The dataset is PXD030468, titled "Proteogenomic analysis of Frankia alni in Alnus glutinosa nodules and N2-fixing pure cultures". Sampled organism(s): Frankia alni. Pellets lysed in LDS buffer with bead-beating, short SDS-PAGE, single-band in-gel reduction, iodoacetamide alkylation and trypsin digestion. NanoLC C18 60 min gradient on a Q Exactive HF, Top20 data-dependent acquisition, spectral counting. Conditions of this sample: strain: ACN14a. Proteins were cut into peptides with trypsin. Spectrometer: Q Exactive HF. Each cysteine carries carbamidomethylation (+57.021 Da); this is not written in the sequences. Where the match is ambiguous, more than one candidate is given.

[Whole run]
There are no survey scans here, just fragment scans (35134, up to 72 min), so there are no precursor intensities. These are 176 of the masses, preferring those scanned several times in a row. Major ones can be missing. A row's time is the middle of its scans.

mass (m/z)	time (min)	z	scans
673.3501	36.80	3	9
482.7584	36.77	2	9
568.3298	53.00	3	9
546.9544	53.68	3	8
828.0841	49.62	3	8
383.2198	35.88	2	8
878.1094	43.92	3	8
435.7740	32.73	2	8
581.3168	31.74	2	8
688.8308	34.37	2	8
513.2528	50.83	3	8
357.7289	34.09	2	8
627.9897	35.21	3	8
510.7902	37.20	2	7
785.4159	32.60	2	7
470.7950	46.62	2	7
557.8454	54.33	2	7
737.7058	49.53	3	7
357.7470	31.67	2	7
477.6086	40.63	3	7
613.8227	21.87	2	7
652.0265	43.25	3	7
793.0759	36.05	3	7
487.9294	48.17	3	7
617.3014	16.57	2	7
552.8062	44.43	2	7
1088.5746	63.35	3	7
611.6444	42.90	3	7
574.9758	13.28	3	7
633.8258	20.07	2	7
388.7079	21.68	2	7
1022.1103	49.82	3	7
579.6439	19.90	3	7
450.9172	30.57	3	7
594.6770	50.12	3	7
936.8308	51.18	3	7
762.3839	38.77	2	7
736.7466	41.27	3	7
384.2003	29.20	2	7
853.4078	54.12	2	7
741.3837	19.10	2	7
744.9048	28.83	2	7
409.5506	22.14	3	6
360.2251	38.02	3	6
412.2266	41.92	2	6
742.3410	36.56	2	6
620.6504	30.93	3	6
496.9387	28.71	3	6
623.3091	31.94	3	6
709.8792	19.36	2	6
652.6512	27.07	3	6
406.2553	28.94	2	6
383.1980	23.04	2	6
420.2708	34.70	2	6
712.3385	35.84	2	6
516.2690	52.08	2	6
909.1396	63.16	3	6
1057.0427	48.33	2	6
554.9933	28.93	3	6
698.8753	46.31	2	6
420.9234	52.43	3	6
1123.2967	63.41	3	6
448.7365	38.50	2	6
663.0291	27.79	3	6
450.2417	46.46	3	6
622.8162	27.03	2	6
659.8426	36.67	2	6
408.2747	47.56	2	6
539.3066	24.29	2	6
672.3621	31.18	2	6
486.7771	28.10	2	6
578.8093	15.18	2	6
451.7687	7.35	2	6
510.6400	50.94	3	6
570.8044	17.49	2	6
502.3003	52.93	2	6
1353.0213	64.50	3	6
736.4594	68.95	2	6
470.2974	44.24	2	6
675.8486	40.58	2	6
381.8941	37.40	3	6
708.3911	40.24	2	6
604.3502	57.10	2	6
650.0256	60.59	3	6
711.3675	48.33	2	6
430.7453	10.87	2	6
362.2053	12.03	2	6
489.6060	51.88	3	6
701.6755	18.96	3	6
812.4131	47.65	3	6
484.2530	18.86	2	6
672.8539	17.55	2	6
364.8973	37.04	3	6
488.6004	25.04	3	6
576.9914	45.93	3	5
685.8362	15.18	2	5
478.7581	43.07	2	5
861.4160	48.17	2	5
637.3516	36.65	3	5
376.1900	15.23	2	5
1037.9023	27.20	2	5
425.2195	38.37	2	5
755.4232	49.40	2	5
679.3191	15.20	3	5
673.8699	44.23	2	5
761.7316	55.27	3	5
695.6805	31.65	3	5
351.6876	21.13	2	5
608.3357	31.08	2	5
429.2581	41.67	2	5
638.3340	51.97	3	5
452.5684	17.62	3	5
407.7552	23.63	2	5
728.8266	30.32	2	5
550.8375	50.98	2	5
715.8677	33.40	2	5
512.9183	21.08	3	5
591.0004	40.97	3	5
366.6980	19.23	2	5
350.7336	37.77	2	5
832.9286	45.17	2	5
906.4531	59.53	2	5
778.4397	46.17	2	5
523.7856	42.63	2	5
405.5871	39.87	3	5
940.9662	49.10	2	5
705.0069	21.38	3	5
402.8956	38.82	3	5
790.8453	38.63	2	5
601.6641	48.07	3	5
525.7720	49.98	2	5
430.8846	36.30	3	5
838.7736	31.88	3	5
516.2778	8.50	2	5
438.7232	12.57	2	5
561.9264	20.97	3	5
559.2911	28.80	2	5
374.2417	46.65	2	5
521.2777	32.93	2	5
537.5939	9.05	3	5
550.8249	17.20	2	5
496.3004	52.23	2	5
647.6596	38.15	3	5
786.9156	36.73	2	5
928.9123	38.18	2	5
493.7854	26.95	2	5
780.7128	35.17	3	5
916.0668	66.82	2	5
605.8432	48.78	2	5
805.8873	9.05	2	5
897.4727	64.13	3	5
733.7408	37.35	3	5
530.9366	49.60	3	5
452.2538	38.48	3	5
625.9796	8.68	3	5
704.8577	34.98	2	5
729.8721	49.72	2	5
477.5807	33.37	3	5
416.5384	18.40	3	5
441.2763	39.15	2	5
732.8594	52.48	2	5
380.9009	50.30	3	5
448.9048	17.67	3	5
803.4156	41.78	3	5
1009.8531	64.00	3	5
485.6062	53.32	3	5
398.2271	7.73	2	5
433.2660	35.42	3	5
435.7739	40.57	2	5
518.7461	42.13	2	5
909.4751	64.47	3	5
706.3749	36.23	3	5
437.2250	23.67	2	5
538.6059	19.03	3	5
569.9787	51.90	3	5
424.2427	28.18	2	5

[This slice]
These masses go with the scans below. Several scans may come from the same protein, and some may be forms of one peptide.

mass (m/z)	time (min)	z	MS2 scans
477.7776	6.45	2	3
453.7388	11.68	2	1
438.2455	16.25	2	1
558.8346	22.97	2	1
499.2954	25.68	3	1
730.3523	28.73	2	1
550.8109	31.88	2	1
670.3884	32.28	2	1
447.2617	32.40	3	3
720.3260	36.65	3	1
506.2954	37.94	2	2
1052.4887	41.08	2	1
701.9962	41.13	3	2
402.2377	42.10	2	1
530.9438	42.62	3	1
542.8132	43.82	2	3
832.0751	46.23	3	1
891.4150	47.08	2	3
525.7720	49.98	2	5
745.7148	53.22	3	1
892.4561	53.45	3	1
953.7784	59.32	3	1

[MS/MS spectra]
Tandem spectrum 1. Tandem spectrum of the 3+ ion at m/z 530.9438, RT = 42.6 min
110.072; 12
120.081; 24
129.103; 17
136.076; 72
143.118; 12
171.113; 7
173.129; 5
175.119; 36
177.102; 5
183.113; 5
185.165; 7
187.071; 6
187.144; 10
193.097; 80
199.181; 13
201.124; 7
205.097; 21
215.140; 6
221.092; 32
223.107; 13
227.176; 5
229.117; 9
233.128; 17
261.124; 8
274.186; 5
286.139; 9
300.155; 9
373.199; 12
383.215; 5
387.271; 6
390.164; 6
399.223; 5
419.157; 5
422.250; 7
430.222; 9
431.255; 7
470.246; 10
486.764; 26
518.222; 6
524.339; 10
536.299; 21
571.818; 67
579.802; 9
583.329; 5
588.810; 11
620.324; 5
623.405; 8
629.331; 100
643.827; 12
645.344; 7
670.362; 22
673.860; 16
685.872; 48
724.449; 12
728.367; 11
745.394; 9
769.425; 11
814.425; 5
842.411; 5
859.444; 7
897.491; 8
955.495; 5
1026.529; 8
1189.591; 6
Possible sequences:
- GYLDAVINPSETRR [very high]
Assignments: y11^2+ = 629.33 | a2 = 193.10 | imm(Y) = 136.08 | y10^2+ = 571.82 | y12^2+ = 685.87 | y1 = 175.12 | b2 = 221.09 | y8^2+ = 486.76 | y9^2+ = 536.30 | y6^2+ = 373.20 | int. AV-CO = 143.12 | y6-NH3 = 728.37 | y7^2+ = 430.22 | int. DAV = 286.14 | int. LDA = 300.16 | int. LD = 229.12 | y6 = 745.39 | int. LD-CO = 201.12 | int. AV = 171.11 | y7 = 859.44 | int. DA = 187.07 | y11-H2O^2+ = 620.32 | int. LDAV = 399.22 | y7-NH3 = 842.41 | y8-NH3 = 955.50
Likely also present: FGVPYEQVSLSAHR/3 at m/z 530.61, with b2 = 205.10 | y3 = 383.22 | y4 = 470.25 | y5 = 583.33 | y6 = 670.36 | y8 = 897.49 | y9 = 1026.53 | y10 = 1189.59

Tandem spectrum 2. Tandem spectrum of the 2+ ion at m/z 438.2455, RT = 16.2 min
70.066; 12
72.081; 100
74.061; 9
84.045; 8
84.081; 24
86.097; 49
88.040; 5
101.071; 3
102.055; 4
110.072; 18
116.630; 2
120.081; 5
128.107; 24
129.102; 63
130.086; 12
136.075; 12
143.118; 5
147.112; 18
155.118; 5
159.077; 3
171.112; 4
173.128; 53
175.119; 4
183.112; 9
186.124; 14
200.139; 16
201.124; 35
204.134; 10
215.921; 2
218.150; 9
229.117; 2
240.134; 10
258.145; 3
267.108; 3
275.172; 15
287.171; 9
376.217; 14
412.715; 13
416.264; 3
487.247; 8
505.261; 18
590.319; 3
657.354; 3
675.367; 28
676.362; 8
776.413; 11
Possible sequences:
- VTGIETGKA [very high]
Assignments: imm(V) = 72.08 | a2 = 173.13 | imm(L/I) = 86.10 | b2 = 201.12 | y7 = 675.37 | imm(K-NH3) = 84.08 | y5 = 505.26 | y2-H2O = 200.14 | y3 = 275.17 | int. GK = 186.12 | y4 = 376.22 | y8 = 776.41 | b3-H2O = 240.13 | y2 = 218.15 | b2-H2O = 183.11 | imm(T) = 74.06 | int. TGK = 287.17 | y5-H2O = 487.25 | imm(E-H2O) = 84.05 | int. GI-CO = 143.12 | imm(E) = 102.06 | int. GI = 171.11 | y7-H2O = 657.35 | b3 = 258.15 | int. TG = 159.08

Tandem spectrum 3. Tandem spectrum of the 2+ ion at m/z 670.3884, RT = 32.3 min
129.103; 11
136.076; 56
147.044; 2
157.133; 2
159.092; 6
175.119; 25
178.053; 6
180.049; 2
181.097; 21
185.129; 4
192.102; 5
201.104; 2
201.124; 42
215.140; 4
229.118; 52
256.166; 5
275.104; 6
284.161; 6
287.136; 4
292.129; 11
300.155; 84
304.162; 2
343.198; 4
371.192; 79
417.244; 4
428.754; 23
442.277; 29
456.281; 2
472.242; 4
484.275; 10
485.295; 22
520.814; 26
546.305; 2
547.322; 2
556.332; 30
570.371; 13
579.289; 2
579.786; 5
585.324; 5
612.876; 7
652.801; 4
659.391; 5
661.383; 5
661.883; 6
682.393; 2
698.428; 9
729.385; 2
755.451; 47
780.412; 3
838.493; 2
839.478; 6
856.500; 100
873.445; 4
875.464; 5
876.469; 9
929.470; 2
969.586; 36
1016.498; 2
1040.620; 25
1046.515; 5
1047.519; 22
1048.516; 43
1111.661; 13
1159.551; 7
Possible sequences:
- DLAAITGQKPAVR [very high]
Assignments: y8 = 856.50 | b3 = 300.16 | b4 = 371.19 | b2 = 229.12 | y7 = 755.45 | a2 = 201.12 | y9 = 969.59 | y11^2+ = 556.33 | y4 = 442.28 | y10^2+ = 520.81 | y10 = 1040.62 | y1 = 175.12 | y8^2+ = 428.75 | y9^2+ = 485.30 | y11 = 1111.66 | y5 = 570.37 | b5 = 484.28 | y6 = 698.43 | y12^2+ = 612.88 | y8-NH3 = 839.48 | parent-H2O^2+ isotope = 661.88 | parent-H2O^2+ = 661.38 | b6 = 585.32 | int. LAA = 256.17 | a4 = 343.20 | int. IT = 215.14 | int. TGQ = 287.14 | int. LA = 185.13 | int. LA-CO = 157.13 | y11-H2O^2+ = 547.32 | a5 = 456.28 | y8-H2O = 838.49

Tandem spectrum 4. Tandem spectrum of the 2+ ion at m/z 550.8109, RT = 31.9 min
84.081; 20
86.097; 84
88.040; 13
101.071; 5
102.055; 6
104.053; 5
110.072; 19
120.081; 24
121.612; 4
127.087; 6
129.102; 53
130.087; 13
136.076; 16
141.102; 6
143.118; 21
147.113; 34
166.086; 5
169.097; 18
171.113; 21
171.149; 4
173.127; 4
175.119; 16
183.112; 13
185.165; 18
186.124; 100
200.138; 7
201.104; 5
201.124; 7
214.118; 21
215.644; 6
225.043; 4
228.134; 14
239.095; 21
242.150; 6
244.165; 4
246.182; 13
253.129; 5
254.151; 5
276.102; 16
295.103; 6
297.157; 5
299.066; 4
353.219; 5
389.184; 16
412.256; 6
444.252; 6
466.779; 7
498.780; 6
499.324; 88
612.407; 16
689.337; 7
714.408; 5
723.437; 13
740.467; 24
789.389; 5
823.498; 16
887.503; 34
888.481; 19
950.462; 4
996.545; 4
Possible sequences:
- NVM[+15.9949]QIPGVVK [very high]
Assignments: a2 = 186.12 | y5 = 499.32 | imm(L/I) = 86.10 | y1-H2O = 129.10 | y8 = 887.50 | y1 = 147.11 | y7 = 740.47 | b2 = 214.12 | imm(K-NH3) = 84.08 | int. M[+15.9949]QI = 389.18 | y8-CH4SO = 823.50 | int. M[+15.9949]Q = 276.10 | y6 = 612.41 | y7-NH3 = 723.44 | y2 = 246.18 | y1-NH3 = 130.09 | int. QI = 242.15 | y8-CH4SO^2+ = 412.26 | y8^2+ = 444.25 | imm(M) = 104.05 | int. PGV = 254.15 | b3-CH4SO = 297.16 | int. PGVV = 353.22 | imm(Q) = 101.07

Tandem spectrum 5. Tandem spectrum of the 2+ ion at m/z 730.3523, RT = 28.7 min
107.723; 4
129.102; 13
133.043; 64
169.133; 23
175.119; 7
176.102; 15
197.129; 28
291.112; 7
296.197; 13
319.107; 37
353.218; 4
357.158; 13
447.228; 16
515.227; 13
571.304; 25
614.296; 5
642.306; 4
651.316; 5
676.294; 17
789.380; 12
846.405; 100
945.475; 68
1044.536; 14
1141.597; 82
Possible sequences:
- TGCPVVGINDSGGAR [very high]
Assignments: y9 = 846.41 | y12 = 1141.60 | y10 = 945.48 | imm(C(cam)) = 133.04 | b3 = 319.11 | int. PV = 197.13 | y12^2+ = 571.30 | int. PV-CO = 169.13 | y7 = 676.29 | y5 = 447.23 | y11 = 1044.54 | b5 = 515.23 | int. PVV = 296.20 | int. CPV = 357.16 | y8 = 789.38 | a3 = 291.11 | y1 = 175.12 | y13^2+ = 651.32 | b6 = 614.30 | int. PVVG = 353.22 | y13-H2O^2+ = 642.31

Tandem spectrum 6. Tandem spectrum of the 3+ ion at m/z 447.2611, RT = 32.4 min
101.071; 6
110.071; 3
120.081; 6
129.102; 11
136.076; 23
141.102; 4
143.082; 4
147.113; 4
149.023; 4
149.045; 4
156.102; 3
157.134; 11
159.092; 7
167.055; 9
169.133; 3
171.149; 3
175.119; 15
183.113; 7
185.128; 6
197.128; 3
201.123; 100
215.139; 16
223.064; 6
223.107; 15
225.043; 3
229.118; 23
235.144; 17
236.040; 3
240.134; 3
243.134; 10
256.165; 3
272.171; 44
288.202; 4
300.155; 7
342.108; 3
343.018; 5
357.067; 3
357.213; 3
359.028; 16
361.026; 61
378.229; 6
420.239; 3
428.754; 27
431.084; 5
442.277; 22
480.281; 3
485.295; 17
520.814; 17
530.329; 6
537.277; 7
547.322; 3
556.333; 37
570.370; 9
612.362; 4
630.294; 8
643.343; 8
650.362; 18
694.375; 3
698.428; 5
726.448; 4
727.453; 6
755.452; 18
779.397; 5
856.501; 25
Same neutral mass as scan 3, at another charge and at about the same time. Shared peaks include scan 3's y5, y6, y7, y8, y8^2+, y9^2+, y10^2+ and y11^2+.
Possible sequences:
- DLAAITGQKPAVR [very high]
Assignments: a2 = 201.12 | y11^2+ = 556.33 | y8^2+ = 428.75 | y8 = 856.50 | b2 = 229.12 | y4 = 442.28 | y7 = 755.45 | y10^2+ = 520.81 | y9^2+ = 485.30 | int. IT = 215.14 | y1 = 175.12 | int. LA-CO = 157.13 | y5 = 570.37 | b3 = 300.16 | int. LA = 185.13 | y7^2+ = 378.23 | imm(Q) = 101.07 | y6 = 698.43 | int. AA = 143.08 | int. LAA = 256.17 | int. IT-H2O = 197.13 | y11-H2O^2+ = 547.32 | int. AAIT = 357.21 | y8-NH3^2+ = 420.24

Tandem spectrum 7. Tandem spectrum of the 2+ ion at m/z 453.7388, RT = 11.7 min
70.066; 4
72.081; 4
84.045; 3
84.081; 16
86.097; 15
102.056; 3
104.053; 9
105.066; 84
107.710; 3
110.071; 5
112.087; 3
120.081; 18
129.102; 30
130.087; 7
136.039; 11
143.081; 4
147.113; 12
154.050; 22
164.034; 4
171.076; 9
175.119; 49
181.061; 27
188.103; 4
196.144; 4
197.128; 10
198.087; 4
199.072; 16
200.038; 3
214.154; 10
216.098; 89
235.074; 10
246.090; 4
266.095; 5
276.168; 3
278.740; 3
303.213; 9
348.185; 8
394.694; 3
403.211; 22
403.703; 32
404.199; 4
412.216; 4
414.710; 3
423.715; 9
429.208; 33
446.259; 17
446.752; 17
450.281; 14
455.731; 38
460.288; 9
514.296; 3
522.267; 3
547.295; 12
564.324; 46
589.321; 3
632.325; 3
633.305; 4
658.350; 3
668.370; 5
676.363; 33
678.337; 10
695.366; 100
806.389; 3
Possible sequences: no confident match

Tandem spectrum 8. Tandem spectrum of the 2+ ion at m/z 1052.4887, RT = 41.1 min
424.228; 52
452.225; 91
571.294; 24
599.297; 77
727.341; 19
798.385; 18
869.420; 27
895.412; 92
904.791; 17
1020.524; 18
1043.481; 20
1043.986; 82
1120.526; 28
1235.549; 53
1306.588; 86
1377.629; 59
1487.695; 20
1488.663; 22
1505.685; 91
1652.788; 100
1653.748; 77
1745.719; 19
Possible sequences:
- SGVAHFQAADETECLELAR [high]
Assignments: y15^2+ = 895.41 | b5 = 452.23 | y13 = 1505.69 | y11 = 1306.59 | parent-NH3^2+ = 1043.99 | b6 = 599.30 | y12 = 1377.63 | y10 = 1235.55 | a5 = 424.23 | y9 = 1120.53 | b9 = 869.42 | a6 = 571.29 | y13-NH3 = 1488.66 | y13-H2O = 1487.70 | parent-H2O^2+ = 1043.48 | b16 = 1745.72 | b7 = 727.34 | b8 = 798.39

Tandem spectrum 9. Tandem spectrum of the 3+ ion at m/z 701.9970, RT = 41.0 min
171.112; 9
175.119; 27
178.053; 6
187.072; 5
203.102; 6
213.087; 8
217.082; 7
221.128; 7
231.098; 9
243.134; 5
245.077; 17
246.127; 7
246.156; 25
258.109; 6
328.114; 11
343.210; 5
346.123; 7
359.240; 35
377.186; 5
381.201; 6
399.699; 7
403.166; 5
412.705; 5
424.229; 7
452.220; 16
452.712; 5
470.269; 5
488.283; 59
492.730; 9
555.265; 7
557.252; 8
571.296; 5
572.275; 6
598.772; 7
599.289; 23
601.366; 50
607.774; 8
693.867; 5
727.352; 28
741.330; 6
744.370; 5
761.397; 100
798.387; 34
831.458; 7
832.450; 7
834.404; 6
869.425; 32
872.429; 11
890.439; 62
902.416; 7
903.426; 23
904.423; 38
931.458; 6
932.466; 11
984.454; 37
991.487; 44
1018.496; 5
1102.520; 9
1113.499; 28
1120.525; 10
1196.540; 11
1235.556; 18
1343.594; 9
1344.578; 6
Same neutral mass as scan 8, in a different charge state and at about the same time. Recurring here: scan 8's b6, b7, b8, b9, y9 and y10.
Possible sequences:
- SGVAHFQAADETECLELAR [very high]
Assignments: y6 = 761.40 | y7 = 890.44 | y4 = 488.28 | y5 = 601.37 | y8 = 991.49 | b10 = 984.45 | y3 = 359.24 | b8 = 798.39 | b9 = 869.43 | b7 = 727.35 | b11 = 1113.50 | y1 = 175.12 | y2 = 246.16 | b6 = 599.29 | y10 = 1235.56 | int. DE = 245.08 | b12-H2O = 1196.54 | int. DET-H2O = 328.11 | y7-H2O = 872.43 | y9 = 1120.53 | y9-H2O = 1102.52 | b10^2+ = 492.73 | int. VA = 171.11 | b13 = 1343.59 | int. ET = 231.10 | b11^2+ = 557.25 | int. ET-H2O = 213.09 | b12^2+ = 607.77 | int. DE-CO = 217.08 | b8^2+ = 399.70 | int. DET = 346.12 | b12-H2O^2+ = 598.77 | y6^2+ = 381.20 | int. AAD = 258.11 | int. ET-CO = 203.10 | int. AD = 187.07 | int. ECL = 403.17 | a6 = 571.30 | y6-NH3 = 744.37 | int. LE = 243.13 | y4-H2O = 470.27

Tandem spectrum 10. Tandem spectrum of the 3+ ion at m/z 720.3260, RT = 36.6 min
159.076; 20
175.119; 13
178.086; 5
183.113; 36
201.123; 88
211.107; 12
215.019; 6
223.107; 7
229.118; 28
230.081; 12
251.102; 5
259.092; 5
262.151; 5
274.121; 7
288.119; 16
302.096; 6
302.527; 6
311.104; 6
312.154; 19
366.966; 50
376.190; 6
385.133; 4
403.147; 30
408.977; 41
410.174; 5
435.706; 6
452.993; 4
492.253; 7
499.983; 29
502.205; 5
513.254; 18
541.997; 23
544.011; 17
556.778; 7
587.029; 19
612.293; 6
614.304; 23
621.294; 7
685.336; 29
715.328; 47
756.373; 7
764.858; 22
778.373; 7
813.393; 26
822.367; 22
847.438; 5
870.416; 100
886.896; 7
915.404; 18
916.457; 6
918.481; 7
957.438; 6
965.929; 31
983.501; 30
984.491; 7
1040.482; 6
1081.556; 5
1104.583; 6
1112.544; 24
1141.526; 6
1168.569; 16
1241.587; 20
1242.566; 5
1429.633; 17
Possible sequences:
- EVTGEDVGMEELGGAATHNSR [very high]
Assignments: y9 = 870.42 | a2 = 201.12 | y14^2+ = 715.33 | y19^2+ = 965.93 | y10 = 983.50 | int. TGED = 403.15 | y6 = 685.34 | b2 = 229.12 | y8 = 813.39 | y11 = 1112.54 | y5 = 614.30 | y15^2+ = 764.86 | y16^2+ = 822.37 | y12 = 1241.59 | int. TG = 159.08 | b3-H2O = 312.15 | y4 = 513.25 | y18^2+ = 915.40 | y14 = 1429.63 | int. TGE = 288.12 | y1 = 175.12 | b2-H2O = 211.11 | y12^2+ = 621.29 | y11^2+ = 556.78 | y17^2+ = 886.90 | y7 = 756.37 | y10^2+ = 492.25 | y3 = 376.19 | y9^2+ = 435.71 | y12-H2O^2+ = 612.29 | int. GED = 302.10 | y2 = 262.15 | int. EE = 259.09

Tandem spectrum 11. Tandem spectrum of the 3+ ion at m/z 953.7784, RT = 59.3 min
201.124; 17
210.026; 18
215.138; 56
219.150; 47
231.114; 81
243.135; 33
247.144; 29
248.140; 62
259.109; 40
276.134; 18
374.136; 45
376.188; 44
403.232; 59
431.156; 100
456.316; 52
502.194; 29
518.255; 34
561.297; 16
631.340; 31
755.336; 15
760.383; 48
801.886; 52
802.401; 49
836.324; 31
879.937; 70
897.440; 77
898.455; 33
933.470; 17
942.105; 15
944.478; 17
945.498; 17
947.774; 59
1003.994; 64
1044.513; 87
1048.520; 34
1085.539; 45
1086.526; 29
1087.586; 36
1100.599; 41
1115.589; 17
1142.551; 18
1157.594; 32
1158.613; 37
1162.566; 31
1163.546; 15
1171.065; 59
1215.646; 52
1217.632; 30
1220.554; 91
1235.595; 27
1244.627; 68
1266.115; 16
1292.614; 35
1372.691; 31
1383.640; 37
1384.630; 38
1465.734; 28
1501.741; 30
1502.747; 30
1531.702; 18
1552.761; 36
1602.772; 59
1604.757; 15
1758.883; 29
Possible sequences:
- QFDGAGNYTFGVTEQSIFHEIDIDR [very high]
Assignments: b4-NH3 = 431.16 | b22-NH3^2+ = 1220.55 | y8 = 1044.51 | y7 = 897.44 | y15^2+ = 879.94 | y10 = 1244.63 | y17^2+ = 1003.99 | a2 = 248.14 | y13 = 1602.77 | y3 = 403.23 | y20^2+ = 1171.07 | parent-H2O^3+ = 947.77 | int. EI-CO = 215.14 | y13^2+ = 801.89 | y6 = 760.38 | y18^2+ = 1085.54 | b3-NH3 = 374.14 | b2-NH3 = 259.11 | y23^2+ = 1292.61 | y4 = 518.26 | int. EI = 243.14 | y9 = 1157.59 | y20-NH3^2+ = 1162.57 | y11 = 1372.69 | y5 = 631.34 | b8-NH3 = 836.32 | y12 isotope = 1502.75 | y12 = 1501.74 | b5-NH3 = 502.19 | y15 = 1758.88 | b2 = 276.13 | y19^2+ = 1142.55 | y16-H2O^2+ = 944.48 | int. VT = 201.12

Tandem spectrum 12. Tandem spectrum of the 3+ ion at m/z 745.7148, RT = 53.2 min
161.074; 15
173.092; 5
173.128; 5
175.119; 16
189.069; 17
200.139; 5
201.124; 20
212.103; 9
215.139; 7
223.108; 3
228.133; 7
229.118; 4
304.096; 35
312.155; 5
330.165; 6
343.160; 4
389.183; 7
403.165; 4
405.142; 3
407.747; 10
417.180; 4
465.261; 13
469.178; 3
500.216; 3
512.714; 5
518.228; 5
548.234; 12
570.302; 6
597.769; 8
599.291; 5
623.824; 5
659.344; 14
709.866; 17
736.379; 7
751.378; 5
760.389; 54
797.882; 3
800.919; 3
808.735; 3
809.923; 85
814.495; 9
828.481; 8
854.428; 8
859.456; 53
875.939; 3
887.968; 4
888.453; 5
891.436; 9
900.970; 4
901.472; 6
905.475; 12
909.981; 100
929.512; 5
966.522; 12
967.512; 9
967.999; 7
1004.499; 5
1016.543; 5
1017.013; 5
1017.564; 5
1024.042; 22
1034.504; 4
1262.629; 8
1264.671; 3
Possible sequences:
- GMDITVVTTATTDDEGRALLR [very high]
Assignments: y17^2+ = 909.98 | y15^2+ = 809.92 | y14^2+ = 760.39 | y16^2+ = 859.46 | b3 = 304.10 | y19^2+ = 1024.04 | int. TV = 201.12 | y13^2+ = 709.87 | b2 = 189.07 | y1 = 175.12 | a2 = 161.07 | y12^2+ = 659.34 | y8^2+ = 465.26 | y18^2+ = 966.52 | y7^2+ = 407.75 | y7 = 814.50 | a4 = 389.18 | int. IT = 215.14 | y17-NH3^2+ = 901.47 | int. DIT = 330.17 | y8 = 929.51 | y11^2+ = 623.82 | int. TA = 173.09 | y14-H2O^2+ = 751.38 | b6-H2O = 599.29 | b5 = 518.23 | int. TV-CO = 173.13 | int. DIT-H2O = 312.16 | y17-H2O^2+ = 900.97 | int. DI = 229.12 | b4 = 417.18 | y15-H2O^2+ = 800.92 | b5-H2O = 500.22

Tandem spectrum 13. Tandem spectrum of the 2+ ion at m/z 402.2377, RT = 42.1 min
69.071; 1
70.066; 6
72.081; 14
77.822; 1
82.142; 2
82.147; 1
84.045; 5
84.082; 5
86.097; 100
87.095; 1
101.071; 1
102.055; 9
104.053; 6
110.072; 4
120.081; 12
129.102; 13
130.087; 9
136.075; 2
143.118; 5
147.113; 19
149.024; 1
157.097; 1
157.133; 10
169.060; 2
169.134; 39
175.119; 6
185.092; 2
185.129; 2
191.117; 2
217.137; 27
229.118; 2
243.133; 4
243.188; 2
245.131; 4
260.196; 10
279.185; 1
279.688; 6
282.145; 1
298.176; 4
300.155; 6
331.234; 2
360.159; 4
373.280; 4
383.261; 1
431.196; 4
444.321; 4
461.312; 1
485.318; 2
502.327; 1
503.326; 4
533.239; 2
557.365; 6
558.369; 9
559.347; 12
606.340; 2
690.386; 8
Possible sequences:
- IMDLALK [very high]
Assignments: imm(L/I) = 86.10 | a2 = 217.14 | y1 = 147.11 | y1-H2O = 129.10 | y5 = 559.35 | int. LA-CO = 157.13 | y2 = 260.20 | y1-NH3 = 130.09 | y6 = 690.39 | imm(M) = 104.05 | int. DLA = 300.16 | imm(K-NH3) = 84.08 | int. MDLA = 431.20 | b3 = 360.16 | y4 = 444.32 | b2 = 245.13 | int. DL = 229.12 | y3 = 331.23 | int. LA = 185.13

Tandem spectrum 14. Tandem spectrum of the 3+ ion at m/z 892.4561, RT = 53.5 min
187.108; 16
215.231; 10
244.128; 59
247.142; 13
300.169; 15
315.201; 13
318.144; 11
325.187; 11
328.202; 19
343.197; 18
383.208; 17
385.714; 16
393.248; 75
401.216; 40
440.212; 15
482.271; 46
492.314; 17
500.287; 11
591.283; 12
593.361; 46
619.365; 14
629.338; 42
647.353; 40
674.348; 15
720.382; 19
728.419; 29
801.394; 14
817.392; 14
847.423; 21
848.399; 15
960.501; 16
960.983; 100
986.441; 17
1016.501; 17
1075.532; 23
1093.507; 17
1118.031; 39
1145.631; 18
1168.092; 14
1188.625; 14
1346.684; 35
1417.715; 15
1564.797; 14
Possible sequences:
- SVGVVANQPMQFAGTLDIDASEKAAR [high]
Assignments: y18^2+ = 960.98 | b3 = 244.13 | y13 = 1346.68 | y10 = 1075.53 | y8 = 847.42 | b4 = 343.20 | y19-NH3^2+ = 1016.50 | y9 = 960.50 | b2 = 187.11 | y14 = 1417.72 | y3-NH3 = 300.17 | y11 = 1188.63 | y15 = 1564.80 | a4 = 315.20 | b4-H2O = 325.19

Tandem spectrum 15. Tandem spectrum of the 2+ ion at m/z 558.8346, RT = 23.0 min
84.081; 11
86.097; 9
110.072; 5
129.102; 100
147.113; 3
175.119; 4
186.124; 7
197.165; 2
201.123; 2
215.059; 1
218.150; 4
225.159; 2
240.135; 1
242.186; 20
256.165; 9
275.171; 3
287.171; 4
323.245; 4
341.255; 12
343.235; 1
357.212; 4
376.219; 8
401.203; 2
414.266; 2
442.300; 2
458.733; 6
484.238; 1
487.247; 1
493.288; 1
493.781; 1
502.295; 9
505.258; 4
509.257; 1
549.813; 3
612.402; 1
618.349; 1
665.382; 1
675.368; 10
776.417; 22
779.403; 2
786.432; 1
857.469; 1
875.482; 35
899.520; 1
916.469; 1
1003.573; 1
Compared with scan 2, the neutral mass is about 241.18 Da heavier. The peaks in common include that scan's y2, y3, y4, y5, y7 and y8. Shifted by that mass: scan 2's b2 to 442.30 (b4 here).
Possible sequences:
- LKVTGIETGKA [very high]
Assignments: y9 = 875.48 | y8 = 776.42 | b2 = 242.19 | b3 = 341.26 | imm(K-NH3) = 84.08 | y7 = 675.37 | imm(L/I) = 86.10 | y10^2+ = 502.30 | y4 = 376.22 | int. GK = 186.12 | y5 = 505.26 | y2 = 218.15 | b3-H2O = 323.25 | int. TGK = 287.17 | y3 = 275.17 | int. TGIE = 401.20 | y2-NH3 = 201.12 | b4 = 442.30 | b2-NH3 = 225.16 | y10 = 1003.57 | y6 = 618.35 | y9-H2O = 857.47 | y5-H2O = 487.25 | y10-H2O^2+ = 493.29 | b9 = 899.52 | y10-NH3^2+ = 493.78 | b6 = 612.40

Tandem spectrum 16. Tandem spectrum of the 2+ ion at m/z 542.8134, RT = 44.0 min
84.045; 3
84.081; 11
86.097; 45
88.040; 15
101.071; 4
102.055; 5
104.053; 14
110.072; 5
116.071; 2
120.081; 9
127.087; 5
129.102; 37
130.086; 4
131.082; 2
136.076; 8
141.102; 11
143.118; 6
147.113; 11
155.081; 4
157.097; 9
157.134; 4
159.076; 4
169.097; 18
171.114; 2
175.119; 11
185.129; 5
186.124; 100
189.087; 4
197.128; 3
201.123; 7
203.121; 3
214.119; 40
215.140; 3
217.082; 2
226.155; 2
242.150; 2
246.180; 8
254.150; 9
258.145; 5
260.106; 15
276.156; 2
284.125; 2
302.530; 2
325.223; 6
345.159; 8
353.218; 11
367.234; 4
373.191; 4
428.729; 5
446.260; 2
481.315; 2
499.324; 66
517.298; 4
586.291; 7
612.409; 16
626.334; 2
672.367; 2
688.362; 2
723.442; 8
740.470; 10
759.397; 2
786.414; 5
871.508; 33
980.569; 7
Against scan 4, the neutral mass is about 15.99 Da lighter. Recurring here: scan 4's b2, y1, y2, y5, y6 and y7. Moved by the same mass: scan 4's y8 to 871.51.
Possible sequences:
- NVMQIPGVVK [very high]
Assignments: a2 = 186.12 | y5 = 499.32 | imm(L/I) = 86.10 | b2 = 214.12 | y1-H2O = 129.10 | y8 = 871.51 | y6 = 612.41 | int. MQ = 260.11 | imm(M) = 104.05 | y1 = 147.11 | int. PGVV = 353.22 | imm(K-NH3) = 84.08 | y7 = 740.47 | int. PGV = 254.15 | int. GV = 157.10 | b3 = 345.16 | y2 = 246.18 | y7-NH3 = 723.44 | int. PG-CO = 127.09 | y1-NH3 = 130.09 | int. MQI = 373.19 | int. PG = 155.08 | imm(Q) = 101.07 | int. IPGV = 367.23 | imm(Q-NH3) = 84.05 | int. QI = 242.15

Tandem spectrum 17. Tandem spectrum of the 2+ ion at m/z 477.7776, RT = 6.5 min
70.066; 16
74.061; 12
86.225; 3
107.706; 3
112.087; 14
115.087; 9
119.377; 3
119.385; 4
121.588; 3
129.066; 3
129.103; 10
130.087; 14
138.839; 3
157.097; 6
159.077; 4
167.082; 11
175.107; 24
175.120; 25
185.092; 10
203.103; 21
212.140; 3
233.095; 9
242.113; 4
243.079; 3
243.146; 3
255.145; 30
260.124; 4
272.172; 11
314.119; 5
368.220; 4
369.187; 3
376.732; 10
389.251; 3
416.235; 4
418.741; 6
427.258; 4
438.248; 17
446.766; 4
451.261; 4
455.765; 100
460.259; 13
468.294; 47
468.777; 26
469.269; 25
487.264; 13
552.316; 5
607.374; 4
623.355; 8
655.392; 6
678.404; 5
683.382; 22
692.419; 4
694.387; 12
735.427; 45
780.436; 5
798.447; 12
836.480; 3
Possible sequences:
- TTGARPVPR [very high]
Assignments: y4 = 468.29 | y7-NH3 = 735.43 | y2-NH3 = 255.15 | parent-H2O^2+ = 468.78 | y1 = 175.12 | parent-NH3^2+ = 469.27 | a2 = 175.11 | b7 = 683.38 | b2 = 203.10 | imm(P) = 70.07 | imm(R-NH3) = 112.09 | b5 = 487.26 | a1 = 74.06 | y2 = 272.17 | y7^2+ = 376.73 | b2-H2O = 185.09 | y8-NH3^2+ = 418.74 | a7 = 655.39 | b8 = 780.44 | y6-NH3 = 678.40 | b3-H2O = 242.11 | y7-NH3^2+ = 368.22 | y4-NH3 = 451.26 | b3 = 260.12 | y8^2+ = 427.26 | int. TG = 159.08 | y5-NH3 = 607.37 | y8-NH3 = 836.48 | int. GA = 129.07

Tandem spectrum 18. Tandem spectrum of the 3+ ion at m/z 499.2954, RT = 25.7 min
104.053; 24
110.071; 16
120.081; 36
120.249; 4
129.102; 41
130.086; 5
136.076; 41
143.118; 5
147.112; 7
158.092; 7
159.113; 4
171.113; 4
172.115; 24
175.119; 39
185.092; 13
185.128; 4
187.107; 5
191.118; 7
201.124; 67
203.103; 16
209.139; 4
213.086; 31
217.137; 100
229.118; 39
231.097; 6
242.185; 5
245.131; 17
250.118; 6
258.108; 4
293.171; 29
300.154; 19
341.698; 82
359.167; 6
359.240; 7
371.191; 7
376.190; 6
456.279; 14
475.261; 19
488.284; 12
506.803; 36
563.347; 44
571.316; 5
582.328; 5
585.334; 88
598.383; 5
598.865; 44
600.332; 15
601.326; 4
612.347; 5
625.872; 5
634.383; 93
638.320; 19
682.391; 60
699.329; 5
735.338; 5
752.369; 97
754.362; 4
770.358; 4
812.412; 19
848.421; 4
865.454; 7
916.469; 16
Relative to scan 3, the neutral mass is about 156.10 Da heavier. The peaks in common include that scan's b2, b3, b4, b6 and y1. Shifted by that mass, divided by the ion's charge: scan 3's y4 to 598.38 (y5 here), y8^2+ to 506.80 (y9^2+ here), y9^2+ to 563.35 (y10^2+ here), y10^2+ to 598.87 (y11^2+ here), y11^2+ to 634.38 (y12^2+ here).
Possible sequences:
- DLAAITGQKPAVRR [very high]
Assignments: y12^2+ = 634.38 | b6 = 585.33 | a2 = 201.12 | y11^2+ = 598.87 | y10^2+ = 563.35 | b2 = 229.12 | y1 = 175.12 | y9^2+ = 506.80 | b3 = 300.15 | y8^2+ = 456.28 | b4 = 371.19 | y1-NH3 = 158.09 | y12-NH3^2+ = 625.87 | y5 = 598.38

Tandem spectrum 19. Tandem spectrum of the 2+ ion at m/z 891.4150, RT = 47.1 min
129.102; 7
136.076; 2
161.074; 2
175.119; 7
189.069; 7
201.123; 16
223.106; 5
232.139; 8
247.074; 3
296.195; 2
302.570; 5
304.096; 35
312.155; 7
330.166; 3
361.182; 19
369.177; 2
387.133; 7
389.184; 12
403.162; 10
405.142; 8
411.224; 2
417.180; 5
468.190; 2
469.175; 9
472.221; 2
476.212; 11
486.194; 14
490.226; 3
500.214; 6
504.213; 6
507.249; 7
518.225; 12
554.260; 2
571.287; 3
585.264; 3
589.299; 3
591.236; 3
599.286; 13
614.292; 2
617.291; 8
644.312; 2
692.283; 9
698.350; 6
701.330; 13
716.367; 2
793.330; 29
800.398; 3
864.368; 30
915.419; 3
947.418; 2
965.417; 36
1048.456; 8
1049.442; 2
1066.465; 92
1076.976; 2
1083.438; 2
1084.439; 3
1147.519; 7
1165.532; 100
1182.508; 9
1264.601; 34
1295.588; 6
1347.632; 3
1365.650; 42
Compared with scan 12, this peptide measures about 453.31 Da lighter. Shared peaks include that scan's b2, b3, b4, b5 and y1. Shifted by that mass: scan 12's y7 to 361.18 (y3 here), y8 to 476.21 (y4 here).
Possible sequences:
- GMDITVVTTATTDDEGR [very high]
Assignments: y11 = 1165.53 | y10 = 1066.47 | y13 = 1365.65 | y9 = 965.42 | b3 = 304.10 | y12 = 1264.60 | y8 = 864.37 | y7 = 793.33 | y3 = 361.18 | int. TV = 201.12 | b6-H2O = 599.29 | a4 = 389.18 | b5 = 518.23 | y4 = 476.21 | y6 = 692.28 | y2 = 232.14 | y10-H2O = 1048.46 | b6 = 617.29 | y1 = 175.12 | b2 = 189.07 | y11-H2O = 1147.52 | int. DIT-H2O = 312.16 | b5-H2O = 500.21 | b7-H2O = 698.35 | b4 = 417.18 | int. DIT = 330.17 | y5 = 591.24 | a6 = 589.30 | int. MD = 247.07 | y13-H2O = 1347.63 | a2 = 161.07 | b7 = 716.37 | y10-NH3 = 1049.44

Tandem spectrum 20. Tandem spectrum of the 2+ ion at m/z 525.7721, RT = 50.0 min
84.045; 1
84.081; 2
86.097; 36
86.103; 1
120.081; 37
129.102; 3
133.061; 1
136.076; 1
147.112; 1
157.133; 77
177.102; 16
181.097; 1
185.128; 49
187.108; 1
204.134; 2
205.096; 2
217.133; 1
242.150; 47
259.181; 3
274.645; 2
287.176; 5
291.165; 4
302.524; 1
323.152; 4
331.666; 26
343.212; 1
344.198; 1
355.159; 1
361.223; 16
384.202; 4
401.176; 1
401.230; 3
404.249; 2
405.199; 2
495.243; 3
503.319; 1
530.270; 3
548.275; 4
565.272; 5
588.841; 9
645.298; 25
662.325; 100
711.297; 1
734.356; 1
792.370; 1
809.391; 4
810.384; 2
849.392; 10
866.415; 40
Possible sequences:
- ALGFPFREN [very high]
Assignments: y5 = 662.33 | a2 = 157.13 | b2 = 185.13 | b3 = 242.15 | y7 = 866.42 | imm(F) = 120.08 | imm(L/I) = 86.10 | y5^2+ = 331.67 | y5-NH3 = 645.30 | int. GF-CO = 177.10 | y7-NH3 = 849.39 | y4 = 565.27 | y5-NH3^2+ = 323.15 | y6 = 809.39 | int. PFRE = 530.27 | int. PFR = 401.23 | y6^2+ = 405.20 | int. GF = 205.10 | y3-NH3 = 401.18 | y6-NH3 = 792.37 | imm(E-H2O) = 84.05 | y1 = 133.06

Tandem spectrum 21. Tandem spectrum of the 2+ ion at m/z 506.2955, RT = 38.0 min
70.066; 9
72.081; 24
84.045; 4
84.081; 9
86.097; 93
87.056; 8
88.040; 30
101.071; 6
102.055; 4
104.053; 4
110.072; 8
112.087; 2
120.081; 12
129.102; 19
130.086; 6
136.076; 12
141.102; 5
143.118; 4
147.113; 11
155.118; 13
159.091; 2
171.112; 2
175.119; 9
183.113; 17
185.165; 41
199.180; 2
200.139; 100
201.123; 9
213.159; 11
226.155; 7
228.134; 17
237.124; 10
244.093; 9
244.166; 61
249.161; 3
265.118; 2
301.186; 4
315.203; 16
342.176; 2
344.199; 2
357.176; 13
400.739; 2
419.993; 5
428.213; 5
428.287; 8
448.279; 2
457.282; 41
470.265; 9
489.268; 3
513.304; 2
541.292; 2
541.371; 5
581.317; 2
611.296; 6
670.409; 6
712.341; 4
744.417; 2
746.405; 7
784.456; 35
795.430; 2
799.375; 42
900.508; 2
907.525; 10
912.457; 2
Possible sequences: no reliable match

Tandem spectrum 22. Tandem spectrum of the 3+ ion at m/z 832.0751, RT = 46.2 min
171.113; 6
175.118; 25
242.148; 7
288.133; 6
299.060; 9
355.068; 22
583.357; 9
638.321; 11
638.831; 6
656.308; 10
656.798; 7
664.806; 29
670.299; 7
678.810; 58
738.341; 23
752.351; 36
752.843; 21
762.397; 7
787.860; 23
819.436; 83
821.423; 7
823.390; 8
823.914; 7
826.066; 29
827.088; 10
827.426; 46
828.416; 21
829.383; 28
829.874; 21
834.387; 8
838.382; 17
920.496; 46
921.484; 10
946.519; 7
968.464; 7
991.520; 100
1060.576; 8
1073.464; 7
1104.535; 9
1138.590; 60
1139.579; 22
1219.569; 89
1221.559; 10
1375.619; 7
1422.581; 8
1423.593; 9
Possible sequences:
- RAELIEDYNDHFATPYIAAER [very high]
Assignments: y9 = 991.52 | b10 = 1219.57 | y7 = 819.44 | y10 = 1138.59 | b11^2+ = 678.81 | b7 = 827.43 | y8 = 920.50 | b12^2+ = 752.35 | parent-H2O^3+ = 826.07 | b14-H2O^2+ = 829.38 | y1 = 175.12 | b13^2+ = 787.86 | b14-NH3^2+ = 829.87 | b14^2+ = 838.38 | y11^2+ = 638.32 | b5 = 583.36 | b9 = 1104.54 | y14^2+ = 834.39 | b16^2+ = 968.46 | b11-NH3^2+ = 670.30

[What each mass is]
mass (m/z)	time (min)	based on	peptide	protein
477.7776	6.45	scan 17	TTGARPVPR	rplE
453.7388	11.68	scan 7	no label	-
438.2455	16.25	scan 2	VTGIETGKA	rplU
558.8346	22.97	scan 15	LKVTGIETGKA	rplU
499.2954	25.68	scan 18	DLAAITGQKPAVRR	rplE
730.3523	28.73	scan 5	TGCPVVGINDSGGAR	pcc
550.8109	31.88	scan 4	NVM[+15.9949]QIPGVVK	rplE
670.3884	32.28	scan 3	DLAAITGQKPAVR	rplE
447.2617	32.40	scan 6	DLAAITGQKPAVR	rplE
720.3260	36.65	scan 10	EVTGEDVGMEELGGAATHNSR	pcc
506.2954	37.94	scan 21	no label	-
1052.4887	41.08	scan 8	SGVAHFQAADETECLELAR	pcc
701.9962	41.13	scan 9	SGVAHFQAADETECLELAR	pcc
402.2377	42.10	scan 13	IMDLALK	pcc
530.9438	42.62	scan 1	GYLDAVINPSETRR	pcc
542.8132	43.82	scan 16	NVMQIPGVVK	rplE
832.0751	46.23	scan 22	RAELIEDYNDHFATPYIAAER	pcc
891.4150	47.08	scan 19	GMDITVVTTATTDDEGR	rplE
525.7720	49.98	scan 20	ALGFPFREN	rplE
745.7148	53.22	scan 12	GMDITVVTTATTDDEGRALLR	rplE
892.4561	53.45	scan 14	SVGVVANQPMQFAGTLDIDASEKAAR	pcc
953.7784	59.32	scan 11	QFDGAGNYTFGVTEQSIFHEIDIDR	rplE

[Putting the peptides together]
- Scans 1, 5, 8, 9, 10, 13, 14 and 22: 7 peptides of Propionyl-CoA carboxylase beta chain (PCCase) (Propanoyl-CoA:carbon dioxide ligase) (pcc, Q0RRE6). These scans cover residues 79-100, 168-207, 287-312 and 423-457 of its 483 residues.
- Scans 2 and 15: 2 peptides of 50S ribosomal protein L21 (rplU, Q0RPF8). These scans cover residues 63-73 of its 73 residues.
- Scans 3, 4, 6, 11, 12, 16, 17, 18, 19 and 20: 8 peptides of Large ribosomal subunit protein uL5 (rplE, Q0RRQ9). These scans cover residues 9-17, 38-47, 70-83, 135-159 and 165-194 of its 194 residues.